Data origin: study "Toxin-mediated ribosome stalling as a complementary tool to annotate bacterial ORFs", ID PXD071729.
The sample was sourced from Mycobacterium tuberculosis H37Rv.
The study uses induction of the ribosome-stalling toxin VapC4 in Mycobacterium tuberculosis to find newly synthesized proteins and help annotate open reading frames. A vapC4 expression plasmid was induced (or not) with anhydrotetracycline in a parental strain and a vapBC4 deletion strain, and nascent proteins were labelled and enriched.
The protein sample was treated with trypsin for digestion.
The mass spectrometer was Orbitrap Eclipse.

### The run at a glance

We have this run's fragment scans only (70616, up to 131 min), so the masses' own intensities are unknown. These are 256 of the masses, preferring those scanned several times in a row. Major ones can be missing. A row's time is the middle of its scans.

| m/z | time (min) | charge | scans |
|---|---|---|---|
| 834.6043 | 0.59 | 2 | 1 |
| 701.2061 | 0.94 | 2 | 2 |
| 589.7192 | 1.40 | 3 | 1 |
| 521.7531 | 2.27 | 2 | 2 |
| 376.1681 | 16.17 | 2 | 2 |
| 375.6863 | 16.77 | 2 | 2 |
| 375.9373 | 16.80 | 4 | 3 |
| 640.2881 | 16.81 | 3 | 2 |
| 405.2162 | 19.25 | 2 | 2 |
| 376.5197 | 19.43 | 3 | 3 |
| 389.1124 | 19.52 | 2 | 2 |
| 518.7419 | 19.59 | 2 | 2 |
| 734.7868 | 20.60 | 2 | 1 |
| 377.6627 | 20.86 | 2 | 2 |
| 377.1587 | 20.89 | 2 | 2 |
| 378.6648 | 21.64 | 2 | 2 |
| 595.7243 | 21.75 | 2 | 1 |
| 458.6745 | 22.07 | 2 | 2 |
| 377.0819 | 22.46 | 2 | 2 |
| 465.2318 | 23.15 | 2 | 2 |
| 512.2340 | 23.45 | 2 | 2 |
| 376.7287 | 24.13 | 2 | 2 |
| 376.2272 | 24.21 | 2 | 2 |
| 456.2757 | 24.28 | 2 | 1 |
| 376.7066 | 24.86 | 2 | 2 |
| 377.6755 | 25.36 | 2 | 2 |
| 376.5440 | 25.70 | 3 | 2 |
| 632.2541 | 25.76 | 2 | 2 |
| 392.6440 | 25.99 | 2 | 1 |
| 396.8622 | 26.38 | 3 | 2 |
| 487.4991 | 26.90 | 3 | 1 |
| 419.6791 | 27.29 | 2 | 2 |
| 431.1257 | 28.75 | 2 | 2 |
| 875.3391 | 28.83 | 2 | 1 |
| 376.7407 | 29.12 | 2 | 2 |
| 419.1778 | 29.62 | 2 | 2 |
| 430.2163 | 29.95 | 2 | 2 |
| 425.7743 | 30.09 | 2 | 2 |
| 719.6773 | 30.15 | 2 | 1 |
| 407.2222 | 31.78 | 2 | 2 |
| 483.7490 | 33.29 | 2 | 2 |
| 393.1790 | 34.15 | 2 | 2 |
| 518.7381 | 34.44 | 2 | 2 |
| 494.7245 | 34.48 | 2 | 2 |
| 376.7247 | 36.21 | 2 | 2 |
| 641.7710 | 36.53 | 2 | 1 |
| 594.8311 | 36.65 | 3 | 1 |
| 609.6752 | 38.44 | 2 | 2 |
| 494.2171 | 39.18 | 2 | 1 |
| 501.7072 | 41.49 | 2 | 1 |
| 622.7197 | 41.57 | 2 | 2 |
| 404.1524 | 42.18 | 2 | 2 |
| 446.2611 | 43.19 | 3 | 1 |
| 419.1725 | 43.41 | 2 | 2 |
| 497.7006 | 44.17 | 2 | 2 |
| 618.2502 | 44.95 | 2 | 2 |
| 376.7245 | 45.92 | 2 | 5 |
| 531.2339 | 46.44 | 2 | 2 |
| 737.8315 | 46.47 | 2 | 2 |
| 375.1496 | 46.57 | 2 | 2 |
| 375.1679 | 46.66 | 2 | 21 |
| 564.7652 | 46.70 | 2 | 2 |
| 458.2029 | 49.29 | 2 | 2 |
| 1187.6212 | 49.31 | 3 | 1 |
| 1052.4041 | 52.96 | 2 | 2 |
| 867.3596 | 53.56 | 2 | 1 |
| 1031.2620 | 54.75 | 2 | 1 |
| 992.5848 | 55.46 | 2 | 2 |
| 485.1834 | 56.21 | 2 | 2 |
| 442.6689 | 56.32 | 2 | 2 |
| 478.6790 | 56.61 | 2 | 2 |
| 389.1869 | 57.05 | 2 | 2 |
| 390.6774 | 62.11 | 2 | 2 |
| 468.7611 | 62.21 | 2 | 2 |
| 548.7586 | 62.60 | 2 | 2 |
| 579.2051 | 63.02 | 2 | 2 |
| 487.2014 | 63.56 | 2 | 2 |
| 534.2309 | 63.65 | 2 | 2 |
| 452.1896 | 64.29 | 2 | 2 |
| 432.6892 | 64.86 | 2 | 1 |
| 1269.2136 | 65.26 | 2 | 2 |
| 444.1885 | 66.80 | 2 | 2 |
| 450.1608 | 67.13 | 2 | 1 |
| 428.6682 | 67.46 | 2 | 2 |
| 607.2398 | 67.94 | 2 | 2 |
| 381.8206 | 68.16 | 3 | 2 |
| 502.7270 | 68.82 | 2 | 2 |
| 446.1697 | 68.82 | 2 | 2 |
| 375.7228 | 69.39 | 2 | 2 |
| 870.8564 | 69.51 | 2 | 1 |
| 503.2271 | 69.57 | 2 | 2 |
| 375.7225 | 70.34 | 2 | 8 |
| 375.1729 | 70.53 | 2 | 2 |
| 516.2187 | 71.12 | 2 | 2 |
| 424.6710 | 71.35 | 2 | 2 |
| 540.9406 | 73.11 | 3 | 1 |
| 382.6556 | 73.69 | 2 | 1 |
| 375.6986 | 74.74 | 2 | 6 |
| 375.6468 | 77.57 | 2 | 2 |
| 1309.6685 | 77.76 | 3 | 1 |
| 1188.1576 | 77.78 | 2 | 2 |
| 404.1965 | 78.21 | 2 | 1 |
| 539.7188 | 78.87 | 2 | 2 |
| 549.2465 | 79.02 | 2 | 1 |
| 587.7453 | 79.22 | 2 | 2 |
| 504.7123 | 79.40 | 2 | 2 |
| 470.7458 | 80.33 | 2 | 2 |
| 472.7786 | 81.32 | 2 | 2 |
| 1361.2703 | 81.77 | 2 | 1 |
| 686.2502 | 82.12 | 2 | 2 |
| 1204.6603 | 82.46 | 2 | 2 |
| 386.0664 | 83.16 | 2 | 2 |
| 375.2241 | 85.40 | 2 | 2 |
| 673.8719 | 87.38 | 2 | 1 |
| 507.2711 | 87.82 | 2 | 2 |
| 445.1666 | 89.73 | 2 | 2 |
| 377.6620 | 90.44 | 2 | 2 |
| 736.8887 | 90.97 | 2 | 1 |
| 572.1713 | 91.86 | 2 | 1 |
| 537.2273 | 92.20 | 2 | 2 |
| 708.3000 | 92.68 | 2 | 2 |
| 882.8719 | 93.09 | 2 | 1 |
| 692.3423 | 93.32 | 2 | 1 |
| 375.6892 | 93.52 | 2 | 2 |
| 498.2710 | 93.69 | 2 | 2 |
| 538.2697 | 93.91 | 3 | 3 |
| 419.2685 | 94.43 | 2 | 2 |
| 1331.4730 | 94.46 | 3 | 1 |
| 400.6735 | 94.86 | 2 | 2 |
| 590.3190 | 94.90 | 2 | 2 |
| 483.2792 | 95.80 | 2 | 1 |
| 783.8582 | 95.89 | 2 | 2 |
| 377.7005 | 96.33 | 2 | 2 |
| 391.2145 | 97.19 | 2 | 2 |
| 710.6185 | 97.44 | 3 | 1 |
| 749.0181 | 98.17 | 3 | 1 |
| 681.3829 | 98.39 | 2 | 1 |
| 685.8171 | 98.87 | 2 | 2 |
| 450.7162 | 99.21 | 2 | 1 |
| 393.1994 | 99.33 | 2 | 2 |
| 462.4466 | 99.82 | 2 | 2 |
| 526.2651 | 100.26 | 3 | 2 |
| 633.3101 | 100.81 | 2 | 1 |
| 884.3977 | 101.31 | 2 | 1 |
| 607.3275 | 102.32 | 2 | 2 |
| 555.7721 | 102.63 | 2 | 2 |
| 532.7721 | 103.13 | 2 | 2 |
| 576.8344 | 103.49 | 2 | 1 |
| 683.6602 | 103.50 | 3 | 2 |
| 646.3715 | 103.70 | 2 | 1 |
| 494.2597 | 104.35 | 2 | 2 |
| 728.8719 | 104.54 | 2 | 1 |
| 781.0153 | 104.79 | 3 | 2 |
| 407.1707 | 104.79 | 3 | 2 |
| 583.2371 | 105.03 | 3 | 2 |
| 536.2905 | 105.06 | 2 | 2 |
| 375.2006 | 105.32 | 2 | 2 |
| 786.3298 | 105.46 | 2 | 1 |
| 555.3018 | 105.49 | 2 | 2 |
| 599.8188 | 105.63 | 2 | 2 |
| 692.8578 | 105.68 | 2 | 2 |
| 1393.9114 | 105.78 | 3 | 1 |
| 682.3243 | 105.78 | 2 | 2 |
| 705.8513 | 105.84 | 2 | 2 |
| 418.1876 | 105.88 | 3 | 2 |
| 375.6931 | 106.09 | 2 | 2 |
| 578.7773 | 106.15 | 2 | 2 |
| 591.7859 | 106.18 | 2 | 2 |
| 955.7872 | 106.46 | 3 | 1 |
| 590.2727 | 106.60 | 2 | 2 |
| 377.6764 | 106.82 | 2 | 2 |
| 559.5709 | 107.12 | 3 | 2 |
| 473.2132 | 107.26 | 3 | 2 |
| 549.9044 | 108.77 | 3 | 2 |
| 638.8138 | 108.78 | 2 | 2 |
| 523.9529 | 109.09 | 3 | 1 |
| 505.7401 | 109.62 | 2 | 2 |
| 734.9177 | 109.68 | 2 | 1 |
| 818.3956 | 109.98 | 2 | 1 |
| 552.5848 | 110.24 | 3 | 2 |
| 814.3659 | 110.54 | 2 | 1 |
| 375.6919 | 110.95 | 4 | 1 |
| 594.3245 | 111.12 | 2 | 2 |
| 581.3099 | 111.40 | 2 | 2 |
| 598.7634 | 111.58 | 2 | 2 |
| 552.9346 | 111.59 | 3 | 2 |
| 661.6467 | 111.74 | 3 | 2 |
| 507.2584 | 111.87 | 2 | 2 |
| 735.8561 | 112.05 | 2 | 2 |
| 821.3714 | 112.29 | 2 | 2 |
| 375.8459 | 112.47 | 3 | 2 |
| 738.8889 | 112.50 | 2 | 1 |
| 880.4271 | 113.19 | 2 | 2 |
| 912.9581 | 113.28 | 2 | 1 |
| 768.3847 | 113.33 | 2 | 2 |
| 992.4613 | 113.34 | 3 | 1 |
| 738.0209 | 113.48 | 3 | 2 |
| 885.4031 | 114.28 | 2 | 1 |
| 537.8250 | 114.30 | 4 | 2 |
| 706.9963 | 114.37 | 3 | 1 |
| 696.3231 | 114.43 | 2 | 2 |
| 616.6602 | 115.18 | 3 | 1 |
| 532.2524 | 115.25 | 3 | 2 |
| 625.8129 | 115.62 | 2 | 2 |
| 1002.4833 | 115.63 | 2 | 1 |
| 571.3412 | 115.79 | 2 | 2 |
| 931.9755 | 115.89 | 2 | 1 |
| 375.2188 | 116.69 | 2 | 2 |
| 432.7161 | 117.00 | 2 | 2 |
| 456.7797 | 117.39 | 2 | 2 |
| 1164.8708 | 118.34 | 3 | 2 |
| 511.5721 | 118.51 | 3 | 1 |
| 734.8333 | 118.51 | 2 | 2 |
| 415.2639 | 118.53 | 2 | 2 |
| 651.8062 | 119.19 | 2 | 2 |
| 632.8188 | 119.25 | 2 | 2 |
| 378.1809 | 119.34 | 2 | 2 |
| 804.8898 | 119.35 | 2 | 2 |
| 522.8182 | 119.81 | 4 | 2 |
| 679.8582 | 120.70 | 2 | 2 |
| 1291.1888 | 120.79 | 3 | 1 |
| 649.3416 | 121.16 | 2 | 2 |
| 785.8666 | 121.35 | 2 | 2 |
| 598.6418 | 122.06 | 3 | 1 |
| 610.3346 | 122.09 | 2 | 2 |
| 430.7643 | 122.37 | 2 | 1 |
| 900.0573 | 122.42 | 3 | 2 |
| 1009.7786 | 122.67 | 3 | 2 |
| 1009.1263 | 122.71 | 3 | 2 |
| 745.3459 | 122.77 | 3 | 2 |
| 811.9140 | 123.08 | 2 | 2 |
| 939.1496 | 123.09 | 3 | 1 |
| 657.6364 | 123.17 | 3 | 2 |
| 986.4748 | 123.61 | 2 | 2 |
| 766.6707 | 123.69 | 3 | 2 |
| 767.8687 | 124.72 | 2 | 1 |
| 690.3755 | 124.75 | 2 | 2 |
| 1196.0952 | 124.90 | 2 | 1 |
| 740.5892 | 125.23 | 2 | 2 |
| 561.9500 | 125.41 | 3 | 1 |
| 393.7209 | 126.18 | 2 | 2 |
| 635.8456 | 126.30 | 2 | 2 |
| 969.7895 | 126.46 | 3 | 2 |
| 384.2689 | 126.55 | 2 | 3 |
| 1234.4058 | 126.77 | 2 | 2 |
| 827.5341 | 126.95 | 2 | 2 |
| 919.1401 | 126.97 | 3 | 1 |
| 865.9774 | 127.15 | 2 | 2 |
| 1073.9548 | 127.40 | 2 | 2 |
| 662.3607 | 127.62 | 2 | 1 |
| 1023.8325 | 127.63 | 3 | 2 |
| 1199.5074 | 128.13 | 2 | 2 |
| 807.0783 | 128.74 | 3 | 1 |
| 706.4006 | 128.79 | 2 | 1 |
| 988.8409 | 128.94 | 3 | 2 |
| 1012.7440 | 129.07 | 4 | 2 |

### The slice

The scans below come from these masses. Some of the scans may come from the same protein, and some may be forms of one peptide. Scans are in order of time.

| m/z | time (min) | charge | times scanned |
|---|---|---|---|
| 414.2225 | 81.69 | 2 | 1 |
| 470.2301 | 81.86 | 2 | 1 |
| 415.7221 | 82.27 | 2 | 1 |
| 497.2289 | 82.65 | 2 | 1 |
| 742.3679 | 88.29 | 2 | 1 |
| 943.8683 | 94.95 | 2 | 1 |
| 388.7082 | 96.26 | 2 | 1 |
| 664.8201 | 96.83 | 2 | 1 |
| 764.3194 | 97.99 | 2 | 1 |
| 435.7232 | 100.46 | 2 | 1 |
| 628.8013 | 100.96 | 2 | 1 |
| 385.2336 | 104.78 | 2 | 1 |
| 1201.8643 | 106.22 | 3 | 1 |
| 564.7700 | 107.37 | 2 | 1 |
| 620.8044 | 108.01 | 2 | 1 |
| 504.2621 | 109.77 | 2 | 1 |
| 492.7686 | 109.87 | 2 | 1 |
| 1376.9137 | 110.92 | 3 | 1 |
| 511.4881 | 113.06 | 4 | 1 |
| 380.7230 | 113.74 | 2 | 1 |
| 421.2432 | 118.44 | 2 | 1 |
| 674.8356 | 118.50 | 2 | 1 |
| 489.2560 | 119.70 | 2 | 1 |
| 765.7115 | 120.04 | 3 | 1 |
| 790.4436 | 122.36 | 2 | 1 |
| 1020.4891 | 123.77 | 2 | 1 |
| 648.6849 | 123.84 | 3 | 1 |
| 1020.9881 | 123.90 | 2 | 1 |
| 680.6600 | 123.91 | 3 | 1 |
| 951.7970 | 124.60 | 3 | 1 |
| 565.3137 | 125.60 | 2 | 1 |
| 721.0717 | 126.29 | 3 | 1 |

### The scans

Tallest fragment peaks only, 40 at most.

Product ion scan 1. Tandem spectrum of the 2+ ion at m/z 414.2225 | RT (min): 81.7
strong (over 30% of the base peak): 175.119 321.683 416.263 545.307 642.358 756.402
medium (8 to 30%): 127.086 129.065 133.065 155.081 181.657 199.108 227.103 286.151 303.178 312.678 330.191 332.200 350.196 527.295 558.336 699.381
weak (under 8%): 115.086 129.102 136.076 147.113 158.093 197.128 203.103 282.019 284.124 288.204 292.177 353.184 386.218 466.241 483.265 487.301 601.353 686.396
Best match: AGGPELQR
P(correct): 99%
From: Uncharacterized protein Rv1899c (Rv1899c, P9WK29) (or a close relative)
Interpreted peaks:
175.119	y1
303.178	y2
416.263	y3
545.307	y4
642.358	y5
321.683	y5++
699.381	y6
350.196	y6++
756.402	y7
129.065	b2
286.151	y2-NH3
527.295	y4-H2O
312.678	y5-H2O++
158.093	a3
127.086	int. GP-CO
155.081	int. GP
199.108	int. PE-CO
227.103	int. PE
284.124	int. GPE

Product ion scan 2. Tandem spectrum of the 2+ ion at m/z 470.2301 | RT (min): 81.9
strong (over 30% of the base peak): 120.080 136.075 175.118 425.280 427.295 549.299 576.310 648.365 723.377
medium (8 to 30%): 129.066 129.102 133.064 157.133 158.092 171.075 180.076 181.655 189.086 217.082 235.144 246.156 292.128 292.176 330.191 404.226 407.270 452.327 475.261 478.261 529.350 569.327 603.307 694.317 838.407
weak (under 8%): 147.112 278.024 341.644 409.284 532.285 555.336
Best match: TDFTAQTR
P(correct): 99%
From: Carboxylic ester hydrolase LipN (lipN, P95125)
Interpreted peaks:
175.118	y1
404.226	y3
475.261	y4
576.310	y5
723.377	y6
838.407	y7
217.082	b2
158.092	y1-NH3
189.086	a2
120.080	immonium F
Another precursor seems to contribute: AGYVATTTR, charge 2, m/z 470.25; its peaks: b2 129.066, b3 292.128, y4 478.261, y5 549.299, y6 648.365

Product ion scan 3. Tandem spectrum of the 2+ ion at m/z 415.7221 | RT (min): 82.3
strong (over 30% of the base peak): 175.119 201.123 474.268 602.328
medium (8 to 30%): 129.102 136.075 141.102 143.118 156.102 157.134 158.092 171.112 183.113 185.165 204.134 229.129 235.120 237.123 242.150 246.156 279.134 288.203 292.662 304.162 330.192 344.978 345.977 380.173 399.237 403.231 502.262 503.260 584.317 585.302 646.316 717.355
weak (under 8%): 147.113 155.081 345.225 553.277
Best match: IAGEDVAR
P(correct): 95%
From: HTH-type transcriptional regulator Rv0324 (Rv0324, O08446)
Interpreted peaks:
175.119	y1
246.156	y2
345.225	y3
646.316	y6
717.355	y7
242.150	b3
158.092	y1-NH3
229.129	y2-NH3
157.134	a2

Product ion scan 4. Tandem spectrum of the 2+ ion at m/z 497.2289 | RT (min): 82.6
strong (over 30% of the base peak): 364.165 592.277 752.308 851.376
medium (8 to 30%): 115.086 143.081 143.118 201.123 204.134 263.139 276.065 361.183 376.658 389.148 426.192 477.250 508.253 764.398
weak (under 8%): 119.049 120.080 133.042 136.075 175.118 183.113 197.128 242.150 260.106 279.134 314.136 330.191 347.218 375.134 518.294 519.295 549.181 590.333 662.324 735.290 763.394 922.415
Best match: AAVC[Carbamidomethyl]DIC[Carbamidomethyl]GK
P(correct): 99%
From: Large ribosomal subunit protein bL28C (rpmB3, P0DV54)
Interpreted peaks:
204.134	y2
364.165	y3
477.250	y4
592.277	y5
752.308	y6
376.658	y6++
851.376	y7
426.192	y7++
922.415	y8
143.081	b2
242.150	b3
115.086	a2
260.106	int. VC[Carbamidomethyl]
276.065	int. C[Carbamidomethyl]D
375.134	int. VC[Carbamidomethyl]D
389.148	int. C[Carbamidomethyl]DI
549.181	int. C[Carbamidomethyl]DIC[Carbamidomethyl]
133.042	immonium C(cam)

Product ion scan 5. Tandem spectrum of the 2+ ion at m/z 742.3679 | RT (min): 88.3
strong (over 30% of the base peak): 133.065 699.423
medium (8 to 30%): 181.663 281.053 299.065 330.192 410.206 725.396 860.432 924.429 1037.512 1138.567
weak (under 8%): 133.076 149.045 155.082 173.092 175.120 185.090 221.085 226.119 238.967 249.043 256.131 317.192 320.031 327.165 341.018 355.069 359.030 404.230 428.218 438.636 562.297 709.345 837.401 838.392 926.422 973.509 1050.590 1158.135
Best match: not identified

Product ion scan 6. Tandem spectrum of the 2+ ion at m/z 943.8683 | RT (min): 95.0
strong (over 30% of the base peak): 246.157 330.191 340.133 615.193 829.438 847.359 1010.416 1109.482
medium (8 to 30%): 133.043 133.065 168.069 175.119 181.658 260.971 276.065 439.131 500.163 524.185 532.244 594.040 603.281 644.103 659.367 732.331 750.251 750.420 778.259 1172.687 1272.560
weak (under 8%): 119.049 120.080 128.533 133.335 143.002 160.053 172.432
Best match: C[Pyro-carbamidomethyl]PVC[Carbamidomethyl]DYVYDEANGDAR
P(correct): 70%
Other possibilities: another sequence or form, 30%
From: Rubredoxin (rubA, O05894), if the peptide is right
Interpreted peaks:
175.119	y1
246.157	y2
532.244	y5
603.281	y6
732.331	y7
847.359	y8
1010.416	y9
1109.482	y10
1272.560	y11
340.133	b3
500.163	b4
615.193	b5
778.259	b6
276.065	int. C[Carbamidomethyl]D
439.131	int. C[Carbamidomethyl]DY
133.043	immonium C(cam)

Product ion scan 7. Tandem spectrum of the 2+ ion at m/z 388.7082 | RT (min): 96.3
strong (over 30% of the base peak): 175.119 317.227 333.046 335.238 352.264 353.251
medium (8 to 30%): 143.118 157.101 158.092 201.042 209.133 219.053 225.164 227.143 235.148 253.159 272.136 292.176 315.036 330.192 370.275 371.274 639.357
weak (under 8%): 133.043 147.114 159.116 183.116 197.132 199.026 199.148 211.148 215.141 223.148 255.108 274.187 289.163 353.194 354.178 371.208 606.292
Best match: LGIC[Carbamidomethyl]ASR
P(correct): 25%
Other possibilities: another sequence or form, 75%
From: Uncharacterized protein (ERS027659_00554, A0A654ZT11), if the peptide is right
Interpreted peaks:
175.119	y1
606.292	y5
158.092	y1-NH3
143.118	a2
133.043	immonium C(cam)

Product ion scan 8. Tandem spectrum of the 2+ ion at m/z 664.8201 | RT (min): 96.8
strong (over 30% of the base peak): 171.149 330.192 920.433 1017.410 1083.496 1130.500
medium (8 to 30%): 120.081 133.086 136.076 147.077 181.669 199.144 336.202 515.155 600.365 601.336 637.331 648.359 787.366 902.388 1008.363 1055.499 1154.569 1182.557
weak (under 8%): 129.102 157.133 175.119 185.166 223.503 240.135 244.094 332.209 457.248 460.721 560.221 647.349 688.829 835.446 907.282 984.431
Best match: VVLDDGAVEYVAG + a sodium ion in place of a proton (+21.982 Da) (site open)
P(correct): 90%
From: 3-hydroxyacyl-thioester dehydratase Y (htdY, I6YBZ8)
Interpreted peaks:
147.077	y2
787.366	y8
902.388	y9
1017.410	y10
1130.500	y11
199.144	b2
920.433	b9
1083.496	b10
1182.557	b11
171.149	a2
1055.499	a10
1154.569	a11
244.094	int. DGA
136.076	immonium Y

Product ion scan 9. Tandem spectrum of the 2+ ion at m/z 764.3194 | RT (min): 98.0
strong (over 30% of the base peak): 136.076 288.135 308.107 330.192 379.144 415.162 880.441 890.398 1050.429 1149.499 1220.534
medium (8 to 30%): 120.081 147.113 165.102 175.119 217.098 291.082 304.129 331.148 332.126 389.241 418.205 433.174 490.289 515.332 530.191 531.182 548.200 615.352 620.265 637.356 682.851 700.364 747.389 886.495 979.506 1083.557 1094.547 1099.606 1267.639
Best match: FC[Carbamidomethyl]AVC[Carbamidomethyl]GNVSDNER
P(correct): 99%
From: Recombination protein RecR (recR, P9WHI3)
Interpreted peaks:
175.119	y1
418.205	y3
620.265	y5
890.398	y8
1050.429	y9
1149.499	y10
1220.534	y11
308.107	b2
379.144	b3
120.081	immonium F

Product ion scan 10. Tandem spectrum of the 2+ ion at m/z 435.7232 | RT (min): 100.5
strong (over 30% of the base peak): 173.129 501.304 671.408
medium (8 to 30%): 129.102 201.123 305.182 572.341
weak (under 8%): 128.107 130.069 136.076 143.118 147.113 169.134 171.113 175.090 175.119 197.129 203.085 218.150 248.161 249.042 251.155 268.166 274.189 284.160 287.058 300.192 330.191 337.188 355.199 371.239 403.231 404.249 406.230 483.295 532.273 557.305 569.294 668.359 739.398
Best match: MAVYSATK
P(correct): 90%
From: Possible ketoacyl reductase (Rv1544, Q10782)
Interpreted peaks:
147.113	y1
248.161	y2
406.230	y4
569.294	y5
668.359	y6
739.398	y7
203.085	b2
129.102	y1-H2O
175.090	a2
136.076	immonium Y

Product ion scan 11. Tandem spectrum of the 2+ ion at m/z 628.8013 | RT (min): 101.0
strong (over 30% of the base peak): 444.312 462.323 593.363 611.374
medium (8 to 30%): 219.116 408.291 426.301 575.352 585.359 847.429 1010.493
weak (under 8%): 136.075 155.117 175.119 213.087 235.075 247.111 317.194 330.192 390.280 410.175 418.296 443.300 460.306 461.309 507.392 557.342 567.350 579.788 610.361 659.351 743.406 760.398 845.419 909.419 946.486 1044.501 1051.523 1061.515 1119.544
Best match: M[Oxidation]VYSTNLDAAR
P(correct): 99%
From: Secreted protein (A4S10_00406, A0A045J2K4)
Interpreted peaks:
175.119	y1
317.194	y3
659.351	y6
760.398	y7
847.429	y8
1010.493	y9
247.111	b2
410.175	b3
219.116	a2
136.075	immonium Y

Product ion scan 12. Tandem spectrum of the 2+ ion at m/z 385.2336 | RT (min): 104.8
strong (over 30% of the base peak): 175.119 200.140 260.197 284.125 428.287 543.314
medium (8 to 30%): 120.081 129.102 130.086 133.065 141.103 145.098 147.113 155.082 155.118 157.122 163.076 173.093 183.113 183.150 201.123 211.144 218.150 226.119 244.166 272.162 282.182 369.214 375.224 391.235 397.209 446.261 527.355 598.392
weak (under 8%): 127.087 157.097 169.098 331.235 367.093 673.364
Best match: none found

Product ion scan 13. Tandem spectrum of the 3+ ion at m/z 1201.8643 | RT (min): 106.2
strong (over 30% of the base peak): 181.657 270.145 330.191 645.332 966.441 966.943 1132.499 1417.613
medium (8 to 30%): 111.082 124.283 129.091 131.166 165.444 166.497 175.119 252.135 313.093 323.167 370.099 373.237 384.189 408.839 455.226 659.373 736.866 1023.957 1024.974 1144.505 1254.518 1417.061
Best match: TAPATNAAAPTEAGDTDDGAESDASTERPADTSNPAR at M+2
P(correct): 55%
Other possibilities: another sequence or form, 45%
From: Membrane protein insertase YidC (yidC, P9WIT5), if the peptide is right
Interpreted peaks:
175.119	y1
645.332	y6
323.167	y6++
736.866	y14++
966.441	y19++
1023.957	y20++
270.145	b3
252.135	b3-H2O
384.189	int. PATN
455.226	int. PATNA
966.943	y19++ isotope

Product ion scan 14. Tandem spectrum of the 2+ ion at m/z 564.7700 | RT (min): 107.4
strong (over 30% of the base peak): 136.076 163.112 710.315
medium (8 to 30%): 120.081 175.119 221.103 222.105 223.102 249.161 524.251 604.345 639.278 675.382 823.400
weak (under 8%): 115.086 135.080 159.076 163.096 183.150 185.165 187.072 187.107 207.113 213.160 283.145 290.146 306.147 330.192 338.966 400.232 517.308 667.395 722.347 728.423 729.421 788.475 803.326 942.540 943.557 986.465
Best match: AAYIADYADR
P(correct): 99%
From: Putative Rieske 2Fe-2S iron-sulfur protein Rv3818 (Rv3818, P9WH21)
Interpreted peaks:
175.119	y1
290.146	y2
524.251	y4
639.278	y5
710.315	y6
823.400	y7
986.465	y8
306.147	b3
115.086	a2
136.076	immonium Y

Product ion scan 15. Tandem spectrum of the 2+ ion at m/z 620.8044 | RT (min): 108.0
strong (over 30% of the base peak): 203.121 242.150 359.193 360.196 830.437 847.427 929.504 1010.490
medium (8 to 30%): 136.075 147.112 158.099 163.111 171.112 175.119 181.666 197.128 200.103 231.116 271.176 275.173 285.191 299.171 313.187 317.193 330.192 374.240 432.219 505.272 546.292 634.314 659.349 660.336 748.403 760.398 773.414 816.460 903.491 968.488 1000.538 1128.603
Against scan 11, the neutral mass is about 15.99 Da lighter. The peaks in common include scan 11's y1, y3, y6, y7, y8 and y9. Moved by the same mass: scan 11's b2 to 231.116.
Best match: MVYSTNLDAAR
P(correct): 99%
From: Secreted protein (A4S10_00406, A0A045J2K4)
Interpreted peaks:
175.119	y1
317.193	y3
432.219	y4
659.349	y6
760.398	y7
847.427	y8
1010.490	y9
231.116	b2
203.121	a2
136.075	immonium Y
Another precursor seems to contribute: IGAAVGINGDVGAK, charge 2, m/z 621.35; its peaks: y1 147.112, b2 171.112, b3 242.150, y3 275.173, b4 313.187, y4 374.240, y6 546.292, y8 773.414, y9 830.437, y10 929.504, y11 1000.538, y13 1128.603

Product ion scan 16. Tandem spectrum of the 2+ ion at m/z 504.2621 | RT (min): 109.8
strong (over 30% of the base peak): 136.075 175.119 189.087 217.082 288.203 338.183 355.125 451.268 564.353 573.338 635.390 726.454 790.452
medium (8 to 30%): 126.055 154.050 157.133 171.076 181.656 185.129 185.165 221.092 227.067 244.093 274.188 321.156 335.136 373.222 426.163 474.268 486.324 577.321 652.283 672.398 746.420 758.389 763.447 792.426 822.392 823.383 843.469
Best match: EDQALIYR
P(correct): 99%
From: 3-hydroxyacyl-thioester dehydratase Y (htdY, I6YBZ8)
Interpreted peaks:
175.119	y1
338.183	y2
451.268	y3
564.353	y4
635.390	y5
763.447	y6
321.156	y2-NH3
746.420	y6-NH3
227.067	b2-H2O
355.125	b3-H2O
426.163	b4-H2O
217.082	a2
157.133	int. AL-CO
185.129	int. AL
244.093	int. DQ
136.075	immonium Y

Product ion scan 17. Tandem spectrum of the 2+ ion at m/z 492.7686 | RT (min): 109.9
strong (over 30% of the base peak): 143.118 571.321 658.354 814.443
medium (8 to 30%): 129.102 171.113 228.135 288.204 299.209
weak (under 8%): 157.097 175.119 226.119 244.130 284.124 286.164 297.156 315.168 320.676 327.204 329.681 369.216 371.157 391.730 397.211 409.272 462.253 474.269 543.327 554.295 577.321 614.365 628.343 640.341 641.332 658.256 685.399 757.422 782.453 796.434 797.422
Best match: AMPAATGIPR
P(correct): 90%
From: Glutathione hydrolase proenzyme (ggtA, A0ABD4PUR2)
Interpreted peaks:
175.119	y1
543.327	y5
614.365	y6
685.399	y7
782.453	y8
391.730	y8++
Another precursor seems to contribute: AVGVSPGELR, charge 2, m/z 492.78; its peaks: b2 171.113, b3 228.135, y2 288.204, b4 327.204, y4 474.269, y5 571.321, y6 658.354, y7 757.422, y8 814.443

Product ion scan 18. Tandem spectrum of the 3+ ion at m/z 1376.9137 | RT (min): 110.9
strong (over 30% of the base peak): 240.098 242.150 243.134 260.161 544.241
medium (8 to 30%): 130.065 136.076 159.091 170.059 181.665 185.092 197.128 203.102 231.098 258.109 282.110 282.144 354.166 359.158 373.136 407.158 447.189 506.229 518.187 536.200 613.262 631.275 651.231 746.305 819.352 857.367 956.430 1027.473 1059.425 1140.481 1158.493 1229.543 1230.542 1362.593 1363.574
Best match: DSPPSFDPSEVAGYDVATGTWSTEGAYDEQ[Deamidated]DYAETEQL
P(correct): 30%
Other possibilities: DSPPSFDPSEVAGYDVATGTWSTEGAYDEQDYAETEQL at M+1, 30%; another sequence or form, 40%
A deamidated peptide is hard to tell from a heavier isotope of the unmodified one.
From: DNA-directed RNA polymerase subunit alpha (rpoA, P9WGZ1), if the peptide is right
Interpreted peaks, assuming the first:
260.161	y2
631.275	b6
746.305	b7
1059.425	b10
1158.493	b11
1229.543	b12
242.150	y2-H2O
243.134	y2-NH3
282.110	b3-H2O
613.262	b6-H2O
1140.481	b11-H2O
240.098	int. EGA-H2O
258.109	int. EGA
282.144	int. SPP
359.158	int. TEQ
407.158	int. AGYD
447.189	int. PSFD
544.241	int. PPSFD
136.076	immonium Y
159.091	immonium W
1230.542	b12 isotope

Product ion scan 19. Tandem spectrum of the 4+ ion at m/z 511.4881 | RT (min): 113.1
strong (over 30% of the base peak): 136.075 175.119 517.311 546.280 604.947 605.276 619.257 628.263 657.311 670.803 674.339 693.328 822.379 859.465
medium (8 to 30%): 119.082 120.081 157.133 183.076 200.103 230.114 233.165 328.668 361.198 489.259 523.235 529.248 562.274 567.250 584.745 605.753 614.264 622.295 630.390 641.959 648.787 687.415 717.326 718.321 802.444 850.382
Best match: no confident match

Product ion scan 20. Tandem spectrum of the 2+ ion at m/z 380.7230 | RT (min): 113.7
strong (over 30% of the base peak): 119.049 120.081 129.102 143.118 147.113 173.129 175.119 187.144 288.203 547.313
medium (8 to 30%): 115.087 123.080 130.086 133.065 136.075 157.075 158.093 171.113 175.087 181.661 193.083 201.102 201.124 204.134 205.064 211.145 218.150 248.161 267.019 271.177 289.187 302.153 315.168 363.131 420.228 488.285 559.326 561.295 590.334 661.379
Best match: VAGIMAAK
P(correct): 99%
From: Cyclic pyranopterin monophosphate synthase 2 (moaC2, P9WJR7)
Interpreted peaks:
147.113	y1
218.150	y2
289.187	y3
420.228	y4
590.334	y6
171.113	b2
129.102	y1-H2O
130.086	y1-NH3
201.124	y2-NH3
271.177	y3-H2O
143.118	a2
302.153	int. GIM

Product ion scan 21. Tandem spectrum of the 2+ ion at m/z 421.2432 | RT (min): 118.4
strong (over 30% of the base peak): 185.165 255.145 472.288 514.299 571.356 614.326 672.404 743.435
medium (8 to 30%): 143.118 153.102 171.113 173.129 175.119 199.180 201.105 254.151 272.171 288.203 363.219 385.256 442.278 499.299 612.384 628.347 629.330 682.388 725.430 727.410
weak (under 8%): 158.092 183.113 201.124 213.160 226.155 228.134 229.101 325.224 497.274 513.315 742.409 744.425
Best match: VIDPELR
P(correct): 99%
From: Iron-sulfur cluster carrier protein (mrp, P9WJN7)
Interpreted peaks:
175.119	y1
288.203	y2
514.299	y4
629.330	y5
742.409	y6
213.160	b2
158.092	y1-NH3
497.274	y4-NH3
185.165	a2
Another precursor seems to contribute: VATVSLPR, charge 2, m/z 421.76; its peaks: b2 171.113, y2 272.171, y3 385.256, y4 472.288, y5 571.356, y6 672.404

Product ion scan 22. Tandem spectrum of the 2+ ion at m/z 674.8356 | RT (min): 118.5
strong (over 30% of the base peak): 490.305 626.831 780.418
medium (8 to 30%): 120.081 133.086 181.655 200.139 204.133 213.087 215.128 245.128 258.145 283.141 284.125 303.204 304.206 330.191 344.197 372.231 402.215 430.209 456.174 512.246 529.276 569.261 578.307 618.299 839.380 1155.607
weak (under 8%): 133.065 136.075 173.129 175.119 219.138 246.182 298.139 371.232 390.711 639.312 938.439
Best match: IPDAGDPPPWQR
P(correct): 35%
Other possibilities: another sequence or form, 65%
From: Uncharacterized protein Rv0007 (Rv0007, P9WMA7), if the peptide is right
Interpreted peaks:
175.119	y1
780.418	y6
390.711	y6++
512.246	y9++
618.299	y11++
569.261	b6
284.125	int. PDA
456.174	int. PDAGD

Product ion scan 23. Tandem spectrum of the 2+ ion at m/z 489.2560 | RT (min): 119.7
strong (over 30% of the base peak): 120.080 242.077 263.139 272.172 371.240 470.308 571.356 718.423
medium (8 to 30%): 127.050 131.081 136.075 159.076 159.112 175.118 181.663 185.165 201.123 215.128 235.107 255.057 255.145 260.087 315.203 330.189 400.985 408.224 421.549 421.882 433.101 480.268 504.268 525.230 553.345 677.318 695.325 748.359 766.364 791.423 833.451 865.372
Best match: GSDFTVVPR
P(correct): 99%
From: Glutathione hydrolase proenzyme (ggtA, A0ABD4PUR2)
Interpreted peaks:
175.118	y1
272.172	y2
371.240	y3
470.308	y4
571.356	y5
718.423	y6
833.451	y7
260.087	b3
255.145	y2-NH3
553.345	y5-H2O
408.224	y7-H2O++
127.050	b2-H2O
242.077	b3-H2O
201.123	int. TV
120.080	immonium F

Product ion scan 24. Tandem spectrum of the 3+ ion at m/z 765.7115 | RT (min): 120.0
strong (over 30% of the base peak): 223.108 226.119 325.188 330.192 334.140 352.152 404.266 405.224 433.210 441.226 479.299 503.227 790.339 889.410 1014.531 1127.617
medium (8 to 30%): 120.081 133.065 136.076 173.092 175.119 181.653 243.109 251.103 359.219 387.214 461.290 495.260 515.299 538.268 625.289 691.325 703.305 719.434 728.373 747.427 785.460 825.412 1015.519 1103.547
Best match: SYTVPNGSTVSVTLVSAEPYHS
P(correct): 90%
From: Transcription elongation factor GreA (greA, P9WMT9)
Interpreted peaks:
243.109	y2
503.227	y4
703.305	y6
790.339	y7
889.410	y8
1103.547	y10
251.103	b2
352.152	b3
334.140	b3-H2O
433.210	b4-H2O
223.108	a2
136.076	immonium Y

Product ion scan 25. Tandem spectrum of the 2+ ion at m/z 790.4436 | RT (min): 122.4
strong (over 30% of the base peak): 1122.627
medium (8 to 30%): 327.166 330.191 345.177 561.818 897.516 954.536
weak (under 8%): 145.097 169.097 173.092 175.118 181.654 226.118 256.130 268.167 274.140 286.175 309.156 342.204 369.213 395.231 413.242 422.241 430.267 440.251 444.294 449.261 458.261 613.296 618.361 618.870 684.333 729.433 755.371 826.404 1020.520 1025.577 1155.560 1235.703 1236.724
Best match: TATALPAGPAAVDVVAR
P(correct): 99%
From: L-cysteine:1D-myo-inositol 2-amino-2-deoxy-alpha-D-glucopyranoside ligase (mshC, P9WJM9)
Interpreted peaks:
175.118	y1
444.294	y4
729.433	y7
897.516	y9
449.261	y9++
954.536	y10
1025.577	y11
1122.627	y12
561.818	y12++
1235.703	y13
618.361	y13++
173.092	b2
274.140	b3
345.177	b4
458.261	b5
256.130	b3-H2O
327.166	b4-H2O
440.251	b5-H2O
145.097	a2
430.267	a5
169.097	int. PA
226.118	int. PAG
268.167	int. TAL-H2O
286.175	int. TAL
413.242	int. VDVV

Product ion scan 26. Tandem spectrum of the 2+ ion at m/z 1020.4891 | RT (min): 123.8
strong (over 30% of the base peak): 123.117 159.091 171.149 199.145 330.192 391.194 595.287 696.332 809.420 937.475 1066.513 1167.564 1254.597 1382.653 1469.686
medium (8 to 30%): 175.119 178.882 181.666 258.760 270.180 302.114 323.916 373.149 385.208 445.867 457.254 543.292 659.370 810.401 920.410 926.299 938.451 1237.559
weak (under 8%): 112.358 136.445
Best match: VVADWSQSTEQITGFSER
P(correct): 99%
From: Acylphosphatase (acyP, P9WQC9)
Interpreted peaks:
175.119	y1
391.194	y3
595.287	y5
696.332	y6
809.420	y7
937.475	y8
1066.513	y9
1167.564	y10
1254.597	y11
1382.653	y12
1469.686	y13
199.145	b2
270.180	b3
385.208	b4
171.149	a2
302.114	int. DW
373.149	int. ADW
159.091	immonium W

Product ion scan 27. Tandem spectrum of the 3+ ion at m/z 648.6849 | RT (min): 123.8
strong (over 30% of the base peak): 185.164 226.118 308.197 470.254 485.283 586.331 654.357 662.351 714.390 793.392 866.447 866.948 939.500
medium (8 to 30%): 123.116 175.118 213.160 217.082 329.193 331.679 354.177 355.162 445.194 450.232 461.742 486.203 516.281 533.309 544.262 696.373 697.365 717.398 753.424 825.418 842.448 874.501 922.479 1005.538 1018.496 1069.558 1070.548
Best match: VLPPLPQEMPQQTGVGPR
P(correct): 99%
From: Secreted protein (A4S10_00406, A0A045J2K4)
Interpreted peaks:
175.118	y1
329.193	y3
485.283	y5
586.331	y6
714.390	y7
842.448	y8
939.500	y9
470.254	y9++
1070.548	y10
866.447	y16++
213.160	b2
874.501	b8
1005.538	b9
696.373	y7-H2O
697.365	y7-NH3
825.418	y8-NH3
922.479	y9-NH3
461.742	y9-NH3++
185.164	a2
226.118	int. PQ
308.197	int. LPP
354.177	int. PQQ
355.162	int. PQE
486.203	int. PQEM
533.309	int. PPLPQ
662.351	int. PPLPQE
866.948	y16++ isotope
Another precursor seems to contribute: SELDVVPPGDLR, charge 2, m/z 648.84; its peaks: b2 217.082, b4 445.194, b5 544.262, y6 654.357, y7 753.424

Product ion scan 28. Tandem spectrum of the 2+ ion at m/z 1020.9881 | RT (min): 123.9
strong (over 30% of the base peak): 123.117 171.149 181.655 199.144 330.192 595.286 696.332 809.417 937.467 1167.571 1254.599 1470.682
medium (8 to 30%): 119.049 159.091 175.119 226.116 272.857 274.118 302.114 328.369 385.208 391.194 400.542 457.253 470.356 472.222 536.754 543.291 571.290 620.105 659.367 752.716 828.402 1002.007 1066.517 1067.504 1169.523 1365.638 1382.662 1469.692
Best match: VVADWSQSTEQITGFSER at M+1
P(correct): 99%
From: Acylphosphatase (acyP, P9WQC9)
Interpreted peaks:
175.119	y1
391.194	y3
595.286	y5
696.332	y6
809.417	y7
937.467	y8
1066.517	y9
1167.571	y10
1254.599	y11
1382.662	y12
1469.692	y13
199.144	b2
385.208	b4
571.290	b5
1365.638	y12-NH3
171.149	a2
543.291	a5
274.118	int. WS
302.114	int. DW
472.222	int. VADW
159.091	immonium W

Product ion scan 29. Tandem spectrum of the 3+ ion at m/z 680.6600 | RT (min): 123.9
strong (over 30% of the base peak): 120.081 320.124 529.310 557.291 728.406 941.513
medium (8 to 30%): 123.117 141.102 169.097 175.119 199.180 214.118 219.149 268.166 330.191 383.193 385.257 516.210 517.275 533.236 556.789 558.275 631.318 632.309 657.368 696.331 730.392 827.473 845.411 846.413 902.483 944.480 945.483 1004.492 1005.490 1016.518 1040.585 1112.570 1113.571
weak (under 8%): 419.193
Best match: VVADWSQSTEQITGFSER
P(correct): 60%
Other possibilities: another sequence or form, 40%
From: Acylphosphatase (acyP, P9WQC9), if the peptide is right
Interpreted peaks:
175.119	y1
696.331	y6
120.081	immonium F
Another precursor seems to contribute: VFPAVDVNPSGTR, charge 2, m/z 679.86; its peaks: y5 517.275, y6 631.318, y8 845.411, y9 944.480, y11 1112.570

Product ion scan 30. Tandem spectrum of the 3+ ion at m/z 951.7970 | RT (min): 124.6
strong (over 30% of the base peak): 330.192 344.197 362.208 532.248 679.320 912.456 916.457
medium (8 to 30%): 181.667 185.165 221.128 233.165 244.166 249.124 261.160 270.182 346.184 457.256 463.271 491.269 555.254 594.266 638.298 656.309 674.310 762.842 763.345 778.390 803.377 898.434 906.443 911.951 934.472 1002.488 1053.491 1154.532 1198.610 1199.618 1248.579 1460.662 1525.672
Best match: IVGVVENM[Oxidation]SGLTLPDGTTM[Oxidation]QVFGEGGGR
P(correct): 90%
From: Iron-sulfur cluster carrier protein (mrp, P9WJN7)
Interpreted peaks:
346.184	y4
532.248	y6
679.320	y7
778.390	y8
906.443	y9
1053.491	y10
1154.532	y11
762.842	y15++
270.182	b3
1002.488	b10
1198.610	b12-H2O
1199.618	b12-NH3
185.165	a2
763.345	y15++ isotope

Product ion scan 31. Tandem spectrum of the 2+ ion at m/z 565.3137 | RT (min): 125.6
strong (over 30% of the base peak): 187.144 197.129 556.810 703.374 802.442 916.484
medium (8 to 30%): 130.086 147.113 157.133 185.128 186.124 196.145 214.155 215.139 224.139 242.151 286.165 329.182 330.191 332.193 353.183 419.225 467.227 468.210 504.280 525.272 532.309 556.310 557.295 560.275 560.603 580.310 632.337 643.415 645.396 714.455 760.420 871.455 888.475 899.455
Best match: QLQDLLSNAK
P(correct): 99%
From: Transcription elongation factor GreA (greA, P9WMT9)
Interpreted peaks:
147.113	y1
332.193	y3
419.225	y4
532.309	y5
645.396	y6
760.420	y7
888.475	y8
242.151	b2
130.086	y1-NH3
871.455	y8-NH3
224.139	b2-H2O
353.183	b3-NH3
467.227	b4-H2O
468.210	b4-NH3
580.310	b5-H2O
214.155	a2
556.310	parent-H2O++
556.810	parent-H2O++ isotope
Another precursor seems to contribute: TLNVAQELSR, charge 2, m/z 565.81; its peaks: b2 215.139, b3 329.182, y4 504.280, y5 632.337, y6 703.374, y7 802.442, y8 916.484

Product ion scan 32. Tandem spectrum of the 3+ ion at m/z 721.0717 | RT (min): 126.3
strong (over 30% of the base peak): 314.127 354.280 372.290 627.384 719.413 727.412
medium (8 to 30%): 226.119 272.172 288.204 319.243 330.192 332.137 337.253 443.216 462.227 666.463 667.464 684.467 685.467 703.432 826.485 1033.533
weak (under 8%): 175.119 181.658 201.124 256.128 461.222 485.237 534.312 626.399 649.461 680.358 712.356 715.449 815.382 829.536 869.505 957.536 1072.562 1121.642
Best match: IGAQVTPIGPAGATTVPAGVDLR
P(correct): 60%
Other possibilities: another sequence or form, 40%
From: Protein PafB (pafB, P9WIM1), if the peptide is right
Interpreted peaks:
175.119	y1
288.204	y2
727.412	y7
826.485	y8

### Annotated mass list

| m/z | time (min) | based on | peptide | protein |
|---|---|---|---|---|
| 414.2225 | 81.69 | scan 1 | AGGPELQR | Rv1899c (or a close relative) |
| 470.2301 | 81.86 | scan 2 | TDFTAQTR | lipN |
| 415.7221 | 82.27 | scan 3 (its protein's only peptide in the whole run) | IAGEDVAR | Rv0324 (rests on one peptide) |
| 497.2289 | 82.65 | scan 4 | AAVC[Carbamidomethyl]DIC[Carbamidomethyl]GK | rpmB3 |
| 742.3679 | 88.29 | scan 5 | unknown | - |
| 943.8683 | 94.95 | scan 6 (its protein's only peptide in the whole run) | C[Pyro-carbamidomethyl]PVC[Carbamidomethyl]DYVYDEANGDAR (uncertain) | rubA, if the peptide is right (rests on one peptide) |
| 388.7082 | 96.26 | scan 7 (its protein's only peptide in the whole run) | LGIC[Carbamidomethyl]ASR (only a guess) | Uncharacterized protein (A0A654ZT11), if the peptide is right (rests on one peptide) |
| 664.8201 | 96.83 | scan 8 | VVLDDGAVEYVAG plus a sodium ion in place of a proton (+21.982 Da), site not determined | htdY |
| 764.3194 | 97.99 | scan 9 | FC[Carbamidomethyl]AVC[Carbamidomethyl]GNVSDNER | recR |
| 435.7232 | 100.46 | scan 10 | MAVYSATK | Possible ketoacyl reductase (Q10782) |
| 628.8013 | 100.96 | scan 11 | M[Oxidation]VYSTNLDAAR | Secreted protein (A0A045J2K4) |
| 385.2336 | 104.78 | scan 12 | unknown | - |
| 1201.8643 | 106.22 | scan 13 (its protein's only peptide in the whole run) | TAPATNAAAPTEAGDTDDGAESDASTERPADTSNPAR at M+2 (uncertain) | yidC, if the peptide is right (rests on one peptide) |
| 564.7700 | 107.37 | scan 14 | AAYIADYADR | Rv3818 |
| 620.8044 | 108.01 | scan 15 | MVYSTNLDAAR | Secreted protein (A0A045J2K4) |
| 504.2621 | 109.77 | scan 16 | EDQALIYR | htdY |
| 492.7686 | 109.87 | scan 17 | AMPAATGIPR | ggtA |
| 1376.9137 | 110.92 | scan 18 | DSPPSFDPSEVAGYDVATGTWSTEGAYDEQ[Deamidated]DYAETEQL (only a guess) | rpoA, if the peptide is right |
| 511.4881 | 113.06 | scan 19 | unknown | - |
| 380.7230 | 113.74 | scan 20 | VAGIMAAK | moaC2 |
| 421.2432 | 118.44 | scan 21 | VIDPELR | mrp |
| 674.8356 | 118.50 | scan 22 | IPDAGDPPPWQR (only a guess) | Rv0007, if the peptide is right |
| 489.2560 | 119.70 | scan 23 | GSDFTVVPR | ggtA |
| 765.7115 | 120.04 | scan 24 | SYTVPNGSTVSVTLVSAEPYHS | greA |
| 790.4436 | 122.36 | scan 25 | TATALPAGPAAVDVVAR | mshC |
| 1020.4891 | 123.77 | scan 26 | VVADWSQSTEQITGFSER | acyP |
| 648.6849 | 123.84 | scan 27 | VLPPLPQEMPQQTGVGPR | Secreted protein (A0A045J2K4) |
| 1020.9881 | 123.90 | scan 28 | VVADWSQSTEQITGFSER at M+1 | acyP |
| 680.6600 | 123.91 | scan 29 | VVADWSQSTEQITGFSER (uncertain) | acyP, if the peptide is right |
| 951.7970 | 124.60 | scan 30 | IVGVVENM[Oxidation]SGLTLPDGTTM[Oxidation]QVFGEGGGR | mrp |
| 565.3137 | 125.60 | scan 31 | QLQDLLSNAK | greA |
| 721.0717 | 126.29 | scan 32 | IGAQVTPIGPAGATTVPAGVDLR (uncertain) | pafB, if the peptide is right |

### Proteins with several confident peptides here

- Scans 8 and 16: 2 peptides of 3-hydroxyacyl-thioester dehydratase Y (htdY, I6YBZ8). These scans cover residues 175-182 and 278-290 of its 290 residues.
- Scans 11, 15 and 27: 2 peptides of Secreted protein (A4S10_00406, A0A045J2K4). These scans cover residues 131-141 and 198-215 of its 284 residues.
- Scans 17 and 23: 2 peptides of Glutathione hydrolase proenzyme (ggtA, A0ABD4PUR2). These scans cover residues 336-345 and 388-396 of its 527 residues.
- Scans 21 and 30: 2 peptides of Iron-sulfur cluster carrier protein (mrp, P9WJN7). These scans cover residues 20-26 and 279-306 of its 381 residues.
- Scans 24 and 31: 2 peptides of Transcription elongation factor GreA (greA, P9WMT9). These scans cover residues 66-75 and 143-164 of its 164 residues.